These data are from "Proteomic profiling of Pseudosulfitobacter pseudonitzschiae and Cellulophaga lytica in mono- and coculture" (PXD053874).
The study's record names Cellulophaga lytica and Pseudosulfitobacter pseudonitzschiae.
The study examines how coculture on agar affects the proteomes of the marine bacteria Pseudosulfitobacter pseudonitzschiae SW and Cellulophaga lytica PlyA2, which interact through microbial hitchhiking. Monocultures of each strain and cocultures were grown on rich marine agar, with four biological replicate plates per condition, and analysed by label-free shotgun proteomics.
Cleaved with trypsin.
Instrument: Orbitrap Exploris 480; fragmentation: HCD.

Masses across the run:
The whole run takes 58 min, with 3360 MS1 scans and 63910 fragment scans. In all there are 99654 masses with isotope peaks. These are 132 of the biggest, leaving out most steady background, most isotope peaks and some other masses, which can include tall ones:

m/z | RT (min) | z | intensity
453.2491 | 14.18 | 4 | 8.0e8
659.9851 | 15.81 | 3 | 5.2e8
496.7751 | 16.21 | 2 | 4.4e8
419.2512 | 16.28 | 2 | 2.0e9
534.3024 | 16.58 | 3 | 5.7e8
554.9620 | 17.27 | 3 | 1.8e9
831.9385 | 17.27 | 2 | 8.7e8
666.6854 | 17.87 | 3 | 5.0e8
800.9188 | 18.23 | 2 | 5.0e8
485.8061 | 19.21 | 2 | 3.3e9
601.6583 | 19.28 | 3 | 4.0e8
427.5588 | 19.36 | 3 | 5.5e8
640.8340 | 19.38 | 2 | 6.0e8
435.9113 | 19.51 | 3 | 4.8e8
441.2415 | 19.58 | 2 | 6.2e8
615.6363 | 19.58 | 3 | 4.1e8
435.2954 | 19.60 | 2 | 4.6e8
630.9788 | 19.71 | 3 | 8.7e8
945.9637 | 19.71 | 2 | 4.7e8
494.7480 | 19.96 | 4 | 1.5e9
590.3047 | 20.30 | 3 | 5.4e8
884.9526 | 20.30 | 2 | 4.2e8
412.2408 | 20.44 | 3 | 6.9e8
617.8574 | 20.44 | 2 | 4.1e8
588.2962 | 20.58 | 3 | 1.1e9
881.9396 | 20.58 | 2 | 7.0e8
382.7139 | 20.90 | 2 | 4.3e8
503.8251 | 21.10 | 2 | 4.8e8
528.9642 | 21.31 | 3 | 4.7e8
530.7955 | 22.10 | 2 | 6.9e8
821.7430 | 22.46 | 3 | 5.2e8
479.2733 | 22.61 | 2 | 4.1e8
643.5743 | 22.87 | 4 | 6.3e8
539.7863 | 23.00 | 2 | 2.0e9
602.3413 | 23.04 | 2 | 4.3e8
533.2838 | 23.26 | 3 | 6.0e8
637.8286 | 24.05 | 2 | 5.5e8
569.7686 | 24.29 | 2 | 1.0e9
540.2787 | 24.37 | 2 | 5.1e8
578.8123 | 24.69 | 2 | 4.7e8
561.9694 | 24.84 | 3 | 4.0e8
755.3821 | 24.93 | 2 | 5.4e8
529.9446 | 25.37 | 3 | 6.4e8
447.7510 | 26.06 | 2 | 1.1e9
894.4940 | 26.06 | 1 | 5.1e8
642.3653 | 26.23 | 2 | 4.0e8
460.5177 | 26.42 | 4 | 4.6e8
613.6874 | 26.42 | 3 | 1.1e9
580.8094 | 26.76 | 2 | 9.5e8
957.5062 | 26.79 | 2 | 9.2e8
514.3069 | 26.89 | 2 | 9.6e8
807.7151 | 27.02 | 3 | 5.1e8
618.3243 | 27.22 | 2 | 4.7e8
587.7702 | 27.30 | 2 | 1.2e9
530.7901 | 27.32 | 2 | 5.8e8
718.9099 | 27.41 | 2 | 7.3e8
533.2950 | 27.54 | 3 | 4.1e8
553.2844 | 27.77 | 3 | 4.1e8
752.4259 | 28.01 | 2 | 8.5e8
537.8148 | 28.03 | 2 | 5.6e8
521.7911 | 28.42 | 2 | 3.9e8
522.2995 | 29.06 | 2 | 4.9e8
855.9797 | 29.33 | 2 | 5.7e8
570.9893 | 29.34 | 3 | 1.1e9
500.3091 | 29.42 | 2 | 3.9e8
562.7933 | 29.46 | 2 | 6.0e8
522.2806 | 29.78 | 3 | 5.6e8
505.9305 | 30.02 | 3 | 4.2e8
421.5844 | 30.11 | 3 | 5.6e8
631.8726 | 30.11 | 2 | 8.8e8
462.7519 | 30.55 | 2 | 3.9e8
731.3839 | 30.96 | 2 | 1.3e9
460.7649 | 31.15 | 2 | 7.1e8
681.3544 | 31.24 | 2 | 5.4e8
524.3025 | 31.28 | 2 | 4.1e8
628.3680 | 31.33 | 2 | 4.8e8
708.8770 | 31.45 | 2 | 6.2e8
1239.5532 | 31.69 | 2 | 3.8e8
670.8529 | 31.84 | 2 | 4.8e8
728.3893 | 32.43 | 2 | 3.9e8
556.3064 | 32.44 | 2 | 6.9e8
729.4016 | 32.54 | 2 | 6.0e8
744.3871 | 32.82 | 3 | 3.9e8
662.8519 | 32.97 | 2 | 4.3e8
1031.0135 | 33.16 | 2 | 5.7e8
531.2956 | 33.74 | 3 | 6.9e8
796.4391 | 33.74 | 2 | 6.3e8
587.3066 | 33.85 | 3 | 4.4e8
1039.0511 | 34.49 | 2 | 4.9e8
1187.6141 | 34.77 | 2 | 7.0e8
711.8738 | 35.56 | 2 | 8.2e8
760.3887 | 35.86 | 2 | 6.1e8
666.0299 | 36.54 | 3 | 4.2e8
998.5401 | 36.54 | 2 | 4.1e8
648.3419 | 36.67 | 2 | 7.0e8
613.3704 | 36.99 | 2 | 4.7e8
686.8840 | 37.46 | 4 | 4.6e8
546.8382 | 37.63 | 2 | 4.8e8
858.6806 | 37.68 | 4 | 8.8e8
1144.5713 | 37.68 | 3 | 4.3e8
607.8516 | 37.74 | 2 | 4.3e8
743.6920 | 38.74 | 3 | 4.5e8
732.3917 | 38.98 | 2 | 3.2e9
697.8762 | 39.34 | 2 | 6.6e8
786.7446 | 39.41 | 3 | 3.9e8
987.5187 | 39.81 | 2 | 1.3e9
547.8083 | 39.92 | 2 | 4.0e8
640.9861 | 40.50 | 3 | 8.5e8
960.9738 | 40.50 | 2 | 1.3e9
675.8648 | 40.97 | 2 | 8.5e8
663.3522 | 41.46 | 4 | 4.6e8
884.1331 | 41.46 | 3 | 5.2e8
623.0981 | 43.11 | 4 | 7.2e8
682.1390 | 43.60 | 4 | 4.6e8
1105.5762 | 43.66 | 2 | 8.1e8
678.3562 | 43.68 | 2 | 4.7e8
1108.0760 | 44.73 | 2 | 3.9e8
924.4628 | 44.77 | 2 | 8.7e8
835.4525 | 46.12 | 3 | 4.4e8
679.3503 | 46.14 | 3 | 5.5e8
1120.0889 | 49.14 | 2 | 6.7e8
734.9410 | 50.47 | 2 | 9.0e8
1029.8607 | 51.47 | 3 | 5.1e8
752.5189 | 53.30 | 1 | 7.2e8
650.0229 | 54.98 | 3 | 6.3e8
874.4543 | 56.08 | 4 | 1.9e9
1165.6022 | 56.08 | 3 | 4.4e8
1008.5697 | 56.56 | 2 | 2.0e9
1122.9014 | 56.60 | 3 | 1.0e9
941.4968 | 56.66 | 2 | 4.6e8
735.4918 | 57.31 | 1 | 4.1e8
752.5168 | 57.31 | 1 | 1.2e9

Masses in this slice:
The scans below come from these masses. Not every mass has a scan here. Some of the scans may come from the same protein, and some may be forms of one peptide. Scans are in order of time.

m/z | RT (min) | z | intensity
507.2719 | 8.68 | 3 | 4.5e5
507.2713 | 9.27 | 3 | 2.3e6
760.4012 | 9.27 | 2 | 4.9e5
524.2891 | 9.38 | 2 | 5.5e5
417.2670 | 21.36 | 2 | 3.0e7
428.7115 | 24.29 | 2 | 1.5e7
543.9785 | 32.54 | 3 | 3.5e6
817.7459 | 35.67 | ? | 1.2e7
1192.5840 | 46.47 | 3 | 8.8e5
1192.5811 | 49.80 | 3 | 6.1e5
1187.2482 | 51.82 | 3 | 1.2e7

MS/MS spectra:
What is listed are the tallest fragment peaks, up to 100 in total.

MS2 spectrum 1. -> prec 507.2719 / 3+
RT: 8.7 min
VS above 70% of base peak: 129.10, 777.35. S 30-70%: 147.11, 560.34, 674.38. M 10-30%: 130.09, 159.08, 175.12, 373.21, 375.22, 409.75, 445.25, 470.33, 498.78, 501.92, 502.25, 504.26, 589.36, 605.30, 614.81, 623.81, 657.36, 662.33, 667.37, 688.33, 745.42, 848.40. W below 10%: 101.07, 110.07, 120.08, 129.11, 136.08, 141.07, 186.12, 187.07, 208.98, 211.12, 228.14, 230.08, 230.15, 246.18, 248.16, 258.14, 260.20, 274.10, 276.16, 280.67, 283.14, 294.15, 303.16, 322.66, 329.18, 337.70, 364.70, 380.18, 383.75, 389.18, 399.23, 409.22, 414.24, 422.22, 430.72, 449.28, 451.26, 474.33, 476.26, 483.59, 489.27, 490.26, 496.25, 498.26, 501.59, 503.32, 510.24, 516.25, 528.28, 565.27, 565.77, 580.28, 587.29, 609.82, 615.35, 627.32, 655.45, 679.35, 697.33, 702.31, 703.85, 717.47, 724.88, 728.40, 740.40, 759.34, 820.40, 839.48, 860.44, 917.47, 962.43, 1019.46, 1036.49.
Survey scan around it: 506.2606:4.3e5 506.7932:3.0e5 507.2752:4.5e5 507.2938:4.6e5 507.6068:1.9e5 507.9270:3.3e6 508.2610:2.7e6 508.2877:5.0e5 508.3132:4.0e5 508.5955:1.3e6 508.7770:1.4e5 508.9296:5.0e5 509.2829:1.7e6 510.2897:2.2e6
Explained peaks: 129.10 = y1-H2O; 147.11 = y1; 409.75 = y7++; 130.09 = y1-NH3; 589.36 = y5; 445.25 = y12+++; 667.37 = y12++; 159.08 = a2; 248.16 = y2; 702.31 = b7; 187.07 = b2; 724.88 = y13++; 501.59 = precursor-NH3+++; 483.59 = y13+++; 580.28 = b11++; 230.15 = y2-H2O; 474.33 = y4
Interpretation: ADGTKNDTKDIITK (near certain, 99%)
Probably mixed in: ARFETGDANGKVEK, charge 3, m/z 507.93; its peaks: 276.16 = y2; 375.22 = y3; 503.32 = y4; 504.26 = b4; 560.34 = y5; 605.30 = b5; 662.33 = b6; 674.38 = y6; 745.42 = y7; 777.35 = b7; 848.40 = b8; 860.44 = y8; 917.47 = y9; 962.43 = b9; 1019.46 = b10

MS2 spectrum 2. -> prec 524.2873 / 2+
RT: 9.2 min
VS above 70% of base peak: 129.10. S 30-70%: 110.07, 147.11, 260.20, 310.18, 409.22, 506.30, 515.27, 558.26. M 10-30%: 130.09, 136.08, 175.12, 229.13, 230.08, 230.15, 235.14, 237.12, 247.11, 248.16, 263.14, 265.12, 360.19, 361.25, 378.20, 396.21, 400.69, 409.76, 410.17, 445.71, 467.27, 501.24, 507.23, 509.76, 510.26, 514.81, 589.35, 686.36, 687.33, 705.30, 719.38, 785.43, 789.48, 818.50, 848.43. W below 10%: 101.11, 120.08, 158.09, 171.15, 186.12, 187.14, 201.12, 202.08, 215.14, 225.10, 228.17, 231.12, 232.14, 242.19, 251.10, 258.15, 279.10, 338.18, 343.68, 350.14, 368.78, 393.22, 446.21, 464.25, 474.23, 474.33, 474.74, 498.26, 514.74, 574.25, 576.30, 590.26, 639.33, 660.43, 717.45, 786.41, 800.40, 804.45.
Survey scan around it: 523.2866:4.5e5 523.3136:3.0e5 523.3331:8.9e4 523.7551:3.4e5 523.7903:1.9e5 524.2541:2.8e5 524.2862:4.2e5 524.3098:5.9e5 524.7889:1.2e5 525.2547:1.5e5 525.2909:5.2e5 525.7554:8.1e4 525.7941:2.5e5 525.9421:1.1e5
Against scan 1, this peptide measures about 472.23 Da lighter. The peaks in common include that scan's y1, y2, y4, y5 and y7++. Shifted by that mass: that scan's b7 to 230.08 (b2 here).
Explained peaks: 129.10 = y1-H2O; 147.11 = y1; 248.16 = y2; 409.76 = y7++; 818.50 = y7; 589.35 = y5; 361.25 = y3; 130.09 = y1-NH3; 230.15 = y2-H2O; 230.08 = b2; 687.33 = b6; 467.27 = y8++; 717.45 = y6; 574.25 = b5; 800.40 = b7; 202.08 = a2; 474.33 = y4; 101.11 = immonium K
Interpretation: NDTKDIITK (near certain, 99%)

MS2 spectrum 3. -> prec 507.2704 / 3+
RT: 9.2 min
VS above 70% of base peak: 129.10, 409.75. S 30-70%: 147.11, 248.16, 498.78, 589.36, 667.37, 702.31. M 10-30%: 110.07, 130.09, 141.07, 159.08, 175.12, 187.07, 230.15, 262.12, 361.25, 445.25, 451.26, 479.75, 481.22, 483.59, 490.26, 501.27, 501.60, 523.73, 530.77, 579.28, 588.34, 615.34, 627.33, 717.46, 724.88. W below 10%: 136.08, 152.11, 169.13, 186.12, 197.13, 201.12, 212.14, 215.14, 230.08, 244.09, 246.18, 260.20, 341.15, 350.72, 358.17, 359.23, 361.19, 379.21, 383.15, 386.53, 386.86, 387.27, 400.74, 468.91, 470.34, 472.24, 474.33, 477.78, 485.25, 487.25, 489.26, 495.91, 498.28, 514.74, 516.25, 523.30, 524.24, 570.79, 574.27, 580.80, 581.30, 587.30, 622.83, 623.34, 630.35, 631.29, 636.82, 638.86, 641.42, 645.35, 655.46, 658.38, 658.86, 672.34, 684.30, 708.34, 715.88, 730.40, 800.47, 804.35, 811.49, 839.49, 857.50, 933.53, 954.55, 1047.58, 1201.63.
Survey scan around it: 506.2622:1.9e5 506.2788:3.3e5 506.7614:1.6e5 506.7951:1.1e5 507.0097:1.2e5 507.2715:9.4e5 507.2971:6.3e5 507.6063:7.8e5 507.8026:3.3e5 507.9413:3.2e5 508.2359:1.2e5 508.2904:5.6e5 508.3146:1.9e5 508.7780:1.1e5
The same precursor as scan 1. The peaks in common include scan 1's y2, y4, y5, y7++, y12++, y12+++, y13++ and y13+++.
Explained peaks: 129.10 = y1-H2O; 409.75 = y7++; 667.37 = y12++; 589.36 = y5; 702.31 = b7; 248.16 = y2; 147.11 = y1; 724.88 = y13++; 483.59 = y13+++; 445.25 = y12+++; 501.27 = precursor-H2O+++; 130.09 = y1-NH3; 159.08 = a2; 501.60 = precursor-NH3+++; 187.07 = b2; 588.34 = y10++; 361.25 = y3; 230.15 = y2-H2O; 717.46 = y6; 474.33 = y4; 359.23 = y6++; 1047.58 = y9; 244.09 = b3; 684.30 = b7-H2O; 658.38 = y12-H2O++; 400.74 = y7-H2O++; 715.88 = y13-H2O++; 350.72 = y6-NH3++; 658.86 = y12-NH3++; 636.82 = b12++; 933.53 = y8; 514.74 = b10-H2O++; 630.35 = y11-NH3++; 358.17 = internal KND; 215.14 = internal IT; 197.13 = internal IT-H2O; 638.86 = y11++; 230.08 = internal ND
Interpretation: ADGTKNDTKDIITK (near certain, 99%)

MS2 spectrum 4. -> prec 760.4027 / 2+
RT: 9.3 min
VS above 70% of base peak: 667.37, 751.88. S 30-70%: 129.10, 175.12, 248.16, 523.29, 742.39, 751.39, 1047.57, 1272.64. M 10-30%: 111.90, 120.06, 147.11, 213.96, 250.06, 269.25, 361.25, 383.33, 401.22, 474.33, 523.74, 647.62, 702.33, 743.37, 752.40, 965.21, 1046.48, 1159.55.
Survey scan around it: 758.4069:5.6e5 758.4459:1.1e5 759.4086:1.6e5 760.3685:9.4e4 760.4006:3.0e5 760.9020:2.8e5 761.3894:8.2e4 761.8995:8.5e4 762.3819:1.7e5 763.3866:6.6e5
Same neutral mass as scan 3, in a different charge state and at about the same time. Shared peaks include scan 3's y1, y2, y3, y4, y9 and y12++.
Explained peaks: 667.37 = y12++; 751.88 = precursor-NH3++; 248.16 = y2; 1047.57 = y9; 1272.64 = b12; 129.10 = y1-H2O; 361.25 = y3; 147.11 = y1; 1159.55 = b11; 523.74 = b10++; 1046.48 = b10; 401.22 = internal GTKN; 474.33 = y4
Interpretation: ADGTKNDTKDIITK (very likely, 90%)

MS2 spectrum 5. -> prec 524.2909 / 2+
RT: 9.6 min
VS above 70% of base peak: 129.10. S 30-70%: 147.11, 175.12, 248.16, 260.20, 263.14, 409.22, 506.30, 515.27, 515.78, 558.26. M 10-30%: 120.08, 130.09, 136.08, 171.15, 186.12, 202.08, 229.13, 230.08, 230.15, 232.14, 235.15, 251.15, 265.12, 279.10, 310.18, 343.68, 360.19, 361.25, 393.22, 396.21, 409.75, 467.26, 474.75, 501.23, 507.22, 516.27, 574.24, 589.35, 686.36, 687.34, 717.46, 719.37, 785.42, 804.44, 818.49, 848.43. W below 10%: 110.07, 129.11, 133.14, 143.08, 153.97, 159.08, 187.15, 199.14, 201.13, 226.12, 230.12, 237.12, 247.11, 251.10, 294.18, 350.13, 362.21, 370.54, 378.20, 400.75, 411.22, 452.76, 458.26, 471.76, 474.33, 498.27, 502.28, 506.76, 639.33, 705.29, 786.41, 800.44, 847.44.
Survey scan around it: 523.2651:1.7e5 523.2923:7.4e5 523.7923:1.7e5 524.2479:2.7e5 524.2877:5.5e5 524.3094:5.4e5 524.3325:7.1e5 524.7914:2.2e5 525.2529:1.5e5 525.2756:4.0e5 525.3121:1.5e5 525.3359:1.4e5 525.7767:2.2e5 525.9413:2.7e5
Same precursor as scan 2 and at about the same time. Shared peaks include that scan's y2, y3, y4, y5, y6, y7, y7++ and y8++.
Explained peaks: 129.10 = y1-H2O; 147.11 = y1; 248.16 = y2; 515.78 = precursor-NH3++; 589.35 = y5; 409.75 = y7++; 467.26 = y8++; 818.49 = y7; 687.34 = b6; 361.25 = y3; 230.08 = b2; 717.46 = y6; 130.09 = y1-NH3; 574.24 = b5; 202.08 = a2; 230.15 = y2-H2O; 474.33 = y4; 458.26 = y8-H2O++; 400.75 = y7-H2O++; 230.12 = b4++
Interpretation: NDTKDIITK (near certain, 99%)

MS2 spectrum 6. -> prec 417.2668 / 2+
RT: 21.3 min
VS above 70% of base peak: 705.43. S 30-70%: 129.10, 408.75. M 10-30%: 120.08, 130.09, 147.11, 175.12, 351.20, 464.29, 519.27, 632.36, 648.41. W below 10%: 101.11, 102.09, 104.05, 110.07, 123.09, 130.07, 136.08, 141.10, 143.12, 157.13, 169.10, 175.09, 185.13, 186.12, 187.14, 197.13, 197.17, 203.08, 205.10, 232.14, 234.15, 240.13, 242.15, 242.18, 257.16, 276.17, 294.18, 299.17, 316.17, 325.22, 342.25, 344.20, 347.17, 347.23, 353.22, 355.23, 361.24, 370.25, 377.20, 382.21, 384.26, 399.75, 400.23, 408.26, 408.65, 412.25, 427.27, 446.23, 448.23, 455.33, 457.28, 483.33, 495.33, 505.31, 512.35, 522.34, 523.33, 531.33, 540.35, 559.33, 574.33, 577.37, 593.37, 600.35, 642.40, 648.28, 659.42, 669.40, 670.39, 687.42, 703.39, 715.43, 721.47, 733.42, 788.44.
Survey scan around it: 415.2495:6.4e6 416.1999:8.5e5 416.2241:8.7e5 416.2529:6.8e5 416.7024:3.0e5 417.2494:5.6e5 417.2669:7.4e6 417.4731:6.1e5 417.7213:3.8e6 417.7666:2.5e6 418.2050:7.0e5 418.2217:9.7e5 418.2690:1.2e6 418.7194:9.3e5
Explained peaks: 705.43 = y7; 408.75 = precursor-NH3++; 129.10 = y1-H2O; 147.11 = y1; 351.20 = y3; 120.08 = immonium F; 130.09 = y1-NH3; 648.41 = y6; 464.29 = y4; 294.18 = y2; 577.37 = y5; 687.42 = b7; 540.35 = b6; 242.15 = internal GAL; 523.33 = b6-NH3; 659.42 = a7; 240.13 = b3-NH3; 353.22 = y7++; 169.10 = b2-NH3; 370.25 = b4; 101.11 = a1; 483.33 = b5; 670.39 = b7-NH3; 408.26 = precursor-H2O++; 455.33 = a5; 512.35 = a6; 355.23 = internal GALL; 342.25 = a4; 157.13 = internal AL-CO; 522.34 = b6-H2O; 276.17 = y2-H2O; 185.13 = internal AL; 257.16 = b3; 186.12 = b2; 669.40 = b7-H2O
Interpretation: KGALLGFK (near certain, 99%)
Probably mixed in: MAIAAAMR, charge 2, m/z 417.72; its peaks: 175.12 = y1; 203.08 = b2; 316.17 = b3; 377.20 = y3; 448.23 = y4; 519.27 = y5; 632.36 = y6; 703.39 = y7

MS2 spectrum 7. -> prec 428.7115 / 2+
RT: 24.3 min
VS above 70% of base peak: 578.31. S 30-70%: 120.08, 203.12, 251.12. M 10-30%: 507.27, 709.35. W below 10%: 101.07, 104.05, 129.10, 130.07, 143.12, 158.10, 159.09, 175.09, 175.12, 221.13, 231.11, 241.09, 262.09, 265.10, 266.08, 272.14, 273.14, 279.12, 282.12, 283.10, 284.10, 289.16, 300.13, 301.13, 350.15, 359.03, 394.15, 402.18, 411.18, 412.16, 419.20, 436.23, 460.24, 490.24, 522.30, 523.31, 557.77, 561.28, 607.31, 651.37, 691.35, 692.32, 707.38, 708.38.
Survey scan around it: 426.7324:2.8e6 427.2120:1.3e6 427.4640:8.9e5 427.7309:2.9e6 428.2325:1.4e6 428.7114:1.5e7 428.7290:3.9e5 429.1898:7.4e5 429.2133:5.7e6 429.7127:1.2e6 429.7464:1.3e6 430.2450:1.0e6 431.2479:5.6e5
Explained peaks: 578.31 = y5; 120.08 = immonium F; 251.12 = a2; 709.35 = y6; 507.27 = y4; 279.12 = b2; 436.23 = y3; 175.12 = y1; 561.28 = y5-NH3; 104.05 = immonium M; 272.14 = y2-NH3; 419.20 = y3-NH3; 350.15 = b3; 692.32 = y6-NH3; 289.16 = y2; 490.24 = y4-NH3
Interpretation: FMAAFNR (near certain, 99%)

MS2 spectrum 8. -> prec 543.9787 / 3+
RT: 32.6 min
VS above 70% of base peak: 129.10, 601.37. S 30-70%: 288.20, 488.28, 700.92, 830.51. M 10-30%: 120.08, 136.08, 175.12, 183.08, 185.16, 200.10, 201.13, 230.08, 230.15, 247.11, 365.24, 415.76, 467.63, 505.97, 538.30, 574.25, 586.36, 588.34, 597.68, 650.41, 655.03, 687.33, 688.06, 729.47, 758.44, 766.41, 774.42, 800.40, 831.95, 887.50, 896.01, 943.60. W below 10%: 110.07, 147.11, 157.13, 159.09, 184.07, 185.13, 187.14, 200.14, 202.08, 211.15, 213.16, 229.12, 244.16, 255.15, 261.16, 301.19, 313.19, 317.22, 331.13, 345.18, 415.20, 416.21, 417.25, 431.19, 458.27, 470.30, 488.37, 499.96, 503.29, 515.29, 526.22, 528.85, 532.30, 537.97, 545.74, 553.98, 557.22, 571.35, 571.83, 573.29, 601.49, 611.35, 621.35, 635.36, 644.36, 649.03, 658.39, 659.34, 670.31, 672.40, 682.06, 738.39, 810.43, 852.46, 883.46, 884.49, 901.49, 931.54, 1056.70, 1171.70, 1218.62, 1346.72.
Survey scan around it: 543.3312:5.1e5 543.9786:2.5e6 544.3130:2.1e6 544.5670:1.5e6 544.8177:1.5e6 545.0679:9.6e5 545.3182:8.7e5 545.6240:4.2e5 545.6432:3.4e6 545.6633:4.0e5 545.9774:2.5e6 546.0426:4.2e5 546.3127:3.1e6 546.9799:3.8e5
Compared with scan 5, this peptide measures about 582.35 Da heavier. Shared peaks include that scan's b2, b5 and b6. Moved by the same mass: scan 5's y1 to 729.47 (y6 here), y2 to 830.51 (y7 here), y3 to 943.60 (y8 here), y4 to 1056.70 (y9 here), y5 to 1171.70 (y10 here).
Explained peaks: 601.37 = y5; 488.28 = y4; 830.51 = y7; 700.92 = y12++; 288.20 = y2; 538.30 = precursor-NH3+++; 729.47 = y6; 687.33 = b6; 758.44 = y13++; 586.36 = y10++; 230.15 = internal TK; 650.41 = y11++; 800.40 = b7; 574.25 = b5; 365.24 = y6++; 467.63 = y12+++; 415.76 = y7++; 505.97 = y13+++; 230.08 = b2; 201.13 = internal DI-CO; 943.60 = y8; 175.12 = y1; 417.25 = y3; 185.13 = internal IA; 537.97 = precursor-H2O+++; 202.08 = a2; 458.27 = internal TKDI; 301.19 = y5++; 528.85 = y9++; 229.12 = internal DI; 883.46 = b8-H2O; 557.22 = b5-NH3; 571.83 = b10++; 670.31 = b6-NH3; 331.13 = b3; 345.18 = internal DTK; 157.13 = internal IA-CO; 470.30 = internal KDII; 1056.70 = y9; 1171.70 = y10; 659.34 = a6
Interpretation: NDTKDIITKIAELR (near certain, 99%)

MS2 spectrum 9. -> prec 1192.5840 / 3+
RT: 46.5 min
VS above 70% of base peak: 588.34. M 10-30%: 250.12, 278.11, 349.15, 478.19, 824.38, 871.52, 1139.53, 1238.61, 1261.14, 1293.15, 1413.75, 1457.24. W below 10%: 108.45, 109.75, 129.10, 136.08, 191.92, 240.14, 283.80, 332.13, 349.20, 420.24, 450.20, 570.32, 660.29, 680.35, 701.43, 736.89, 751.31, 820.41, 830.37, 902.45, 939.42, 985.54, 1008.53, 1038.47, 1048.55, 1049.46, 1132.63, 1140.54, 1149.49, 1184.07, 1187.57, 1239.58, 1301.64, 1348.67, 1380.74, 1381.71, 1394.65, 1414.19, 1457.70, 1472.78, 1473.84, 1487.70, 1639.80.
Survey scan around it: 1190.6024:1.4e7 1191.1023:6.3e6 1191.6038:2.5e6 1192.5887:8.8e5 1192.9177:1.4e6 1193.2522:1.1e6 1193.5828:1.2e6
Explained peaks: 588.34 = y6; 278.11 = b2; 349.15 = b3; 478.19 = b4; 250.12 = a2; 871.52 = y9; 129.10 = y1-H2O; 420.24 = y4; 1132.63 = y11; 1380.74 = y13; 1049.46 = b9; 349.20 = y3; 136.08 = immonium Y; 751.31 = b6; 240.14 = internal PAA; 332.13 = b3-NH3; 701.43 = y7; 570.32 = y6-H2O
Interpretation: NYAEWSLQGTMAEKPENVFTM(ox)FNGLIPAATTK (likely, 80%); else NYAEWSLQGTM(ox)AEKPENVFTMFNGLIPAATTK (long shot, 10%)
The fragments leave the site open.

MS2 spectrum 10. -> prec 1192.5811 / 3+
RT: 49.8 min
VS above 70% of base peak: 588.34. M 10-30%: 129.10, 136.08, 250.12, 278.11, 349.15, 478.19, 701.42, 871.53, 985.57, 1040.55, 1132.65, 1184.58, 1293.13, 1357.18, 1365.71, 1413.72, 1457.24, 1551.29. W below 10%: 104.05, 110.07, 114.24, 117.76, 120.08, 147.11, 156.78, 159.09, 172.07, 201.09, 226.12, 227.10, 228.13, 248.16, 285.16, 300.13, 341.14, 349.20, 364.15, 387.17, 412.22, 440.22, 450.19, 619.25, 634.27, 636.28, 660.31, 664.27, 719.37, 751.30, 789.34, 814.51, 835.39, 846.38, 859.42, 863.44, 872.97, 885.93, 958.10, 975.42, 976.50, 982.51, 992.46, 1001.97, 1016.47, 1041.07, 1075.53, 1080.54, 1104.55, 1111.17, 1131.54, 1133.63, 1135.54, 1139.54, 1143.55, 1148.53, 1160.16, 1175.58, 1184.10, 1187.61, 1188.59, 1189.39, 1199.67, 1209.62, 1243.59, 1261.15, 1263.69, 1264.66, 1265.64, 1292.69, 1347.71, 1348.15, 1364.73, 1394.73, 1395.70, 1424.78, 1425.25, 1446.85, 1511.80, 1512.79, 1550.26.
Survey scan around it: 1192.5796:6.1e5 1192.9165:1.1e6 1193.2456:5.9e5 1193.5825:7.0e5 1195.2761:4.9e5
Explained peaks: 588.34 = y6; 278.11 = b2; 349.15 = b3; 478.19 = b4; 250.12 = a2; 1132.65 = y11; 129.10 = y1-H2O; 701.42 = y7; 985.57 = y10; 871.53 = y9; 136.08 = immonium Y; 664.27 = b5; 1364.73 = y13; 172.07 = internal NG; 120.08 = immonium F; 1512.79 = y14 isotope; 992.46 = b8; 846.38 = b7-H2O; 1263.69 = y12; 1511.80 = y14; 1347.71 = y13-NH3; 1348.15 = y25-NH3++; 159.09 = immonium W; 349.20 = y3; 751.30 = b6; 285.16 = internal NGL; 814.51 = y8; 975.42 = b8-NH3; 341.14 = internal PEN; 364.15 = internal YAE; 1148.53 = b20-NH3++; 387.17 = internal AEW; 248.16 = y2; 636.28 = a5; 201.09 = internal AE; 440.22 = internal PENV; 147.11 = y1; 227.10 = internal PE; 104.05 = immonium M
Interpretation: NYAEWSLQGTM(ox)AEKPENVFTMFNGLIPAATTK (near certain, 99%)

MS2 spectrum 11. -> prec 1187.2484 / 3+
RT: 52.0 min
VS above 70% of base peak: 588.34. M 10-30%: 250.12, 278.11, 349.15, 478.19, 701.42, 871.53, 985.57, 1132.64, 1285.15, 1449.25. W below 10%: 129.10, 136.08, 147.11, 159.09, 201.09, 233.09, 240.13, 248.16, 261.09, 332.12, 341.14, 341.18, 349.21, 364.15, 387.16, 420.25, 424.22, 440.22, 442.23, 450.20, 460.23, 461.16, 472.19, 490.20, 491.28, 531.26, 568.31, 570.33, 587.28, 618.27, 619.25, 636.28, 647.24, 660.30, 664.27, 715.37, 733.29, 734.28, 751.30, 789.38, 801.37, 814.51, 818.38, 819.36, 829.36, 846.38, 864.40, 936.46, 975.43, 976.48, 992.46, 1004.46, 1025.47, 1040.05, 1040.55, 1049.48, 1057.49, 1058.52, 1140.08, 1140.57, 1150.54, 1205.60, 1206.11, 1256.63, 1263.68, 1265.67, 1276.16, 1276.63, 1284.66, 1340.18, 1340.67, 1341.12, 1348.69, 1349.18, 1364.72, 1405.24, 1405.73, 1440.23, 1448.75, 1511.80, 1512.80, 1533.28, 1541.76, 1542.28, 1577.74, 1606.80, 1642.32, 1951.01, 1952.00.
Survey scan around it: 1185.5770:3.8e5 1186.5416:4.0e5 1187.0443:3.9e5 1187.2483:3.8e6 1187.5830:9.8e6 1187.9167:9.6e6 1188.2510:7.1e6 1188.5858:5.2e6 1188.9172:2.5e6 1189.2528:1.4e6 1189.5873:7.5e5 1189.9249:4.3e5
Compared with scan 10, the neutral mass is about 16.00 Da lighter. The peaks in common include scan 10's y7, y8, y9, y10, y11, y12, y13 and y14.
Explained peaks: 588.34 = y6; 278.11 = b2; 349.15 = b3; 478.19 = b4; 250.12 = a2; 1285.15 = y24++ isotope; 701.42 = y7; 985.57 = y10; 871.53 = y9; 1132.64 = y11; 1449.25 = y27++ isotope; 1364.72 = y13; 664.27 = b5; 1349.18 = y25++ isotope; 1340.67 = y25-NH3++ isotope; 1263.68 = y12; 349.21 = y3; 1040.55 = y19++ isotope; 1512.80 = y14 isotope; 751.30 = b6; 1284.66 = y24++; 420.25 = y4; 1511.80 = y14; 129.10 = y1-H2O; 1206.11 = y22++ isotope; 570.33 = y6-H2O; 846.38 = b7-H2O; 1448.75 = y27++; 1340.18 = y25-NH3++; 136.08 = immonium Y; 992.46 = b8; 240.13 = internal PAA; 440.22 = internal PENV; 461.16 = b4-NH3; 734.28 = b6-NH3; 1040.05 = y19++; 636.28 = a5; 1952.00 = y18 isotope; 159.09 = immonium W; 1348.69 = y25++; 864.40 = b7; 248.16 = y2; 332.12 = b3-NH3; 1205.60 = y22++; 975.43 = b17++; 1140.08 = y21++; 733.29 = b6-H2O; 1951.01 = y18; 364.15 = internal YAE; 587.28 = internal PENVF; 814.51 = y8; 450.20 = a4; 647.24 = b5-NH3; 1405.24 = y26++; 1440.23 = y27-NH3++; 201.09 = internal AE; 341.18 = internal PAAT; 1533.28 = y28-NH3++; 261.09 = b2-NH3; 1541.76 = y28++; 442.23 = internal PAATT; 1049.48 = b9; 147.11 = y1; 491.28 = y5
Interpretation: NYAEWSLQGTMAEKPENVFTMFNGLIPAATTK (near certain, 99%)

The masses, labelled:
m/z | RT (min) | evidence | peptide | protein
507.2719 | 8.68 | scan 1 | ADGTKNDTKDIITK | Dipeptidyl carboxypeptidase (F0RBL3)
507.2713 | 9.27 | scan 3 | ADGTKNDTKDIITK | Dipeptidyl carboxypeptidase (F0RBL3)
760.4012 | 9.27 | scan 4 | ADGTKNDTKDIITK | Dipeptidyl carboxypeptidase (F0RBL3)
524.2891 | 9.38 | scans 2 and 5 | NDTKDIITK | Dipeptidyl carboxypeptidase (F0RBL3)
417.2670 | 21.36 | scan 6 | KGALLGFK | Dipeptidyl carboxypeptidase (F0RBL3)
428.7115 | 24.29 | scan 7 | FMAAFNR | Dipeptidyl carboxypeptidase (F0RBL3)
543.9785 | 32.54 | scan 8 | NDTKDIITKIAELR | Dipeptidyl carboxypeptidase (F0RBL3)
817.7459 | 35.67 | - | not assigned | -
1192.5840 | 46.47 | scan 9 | NYAEWSLQGTMAEKPENVFTM(ox)FNGLIPAATTK (site uncertain) | Dipeptidyl carboxypeptidase (F0RBL3)
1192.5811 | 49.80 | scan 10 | NYAEWSLQGTM(ox)AEKPENVFTMFNGLIPAATTK | Dipeptidyl carboxypeptidase (F0RBL3)
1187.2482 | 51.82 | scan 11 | NYAEWSLQGTMAEKPENVFTMFNGLIPAATTK | Dipeptidyl carboxypeptidase (F0RBL3)

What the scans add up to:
- Scans 1, 2, 3, 4, 5, 6, 7, 8, 9, 10 and 11: 6 peptides of Dipeptidyl carboxypeptidase (Celly_2846, F0RBL3). These scans cover residues 270-295 and 298-337 of its 707 residues.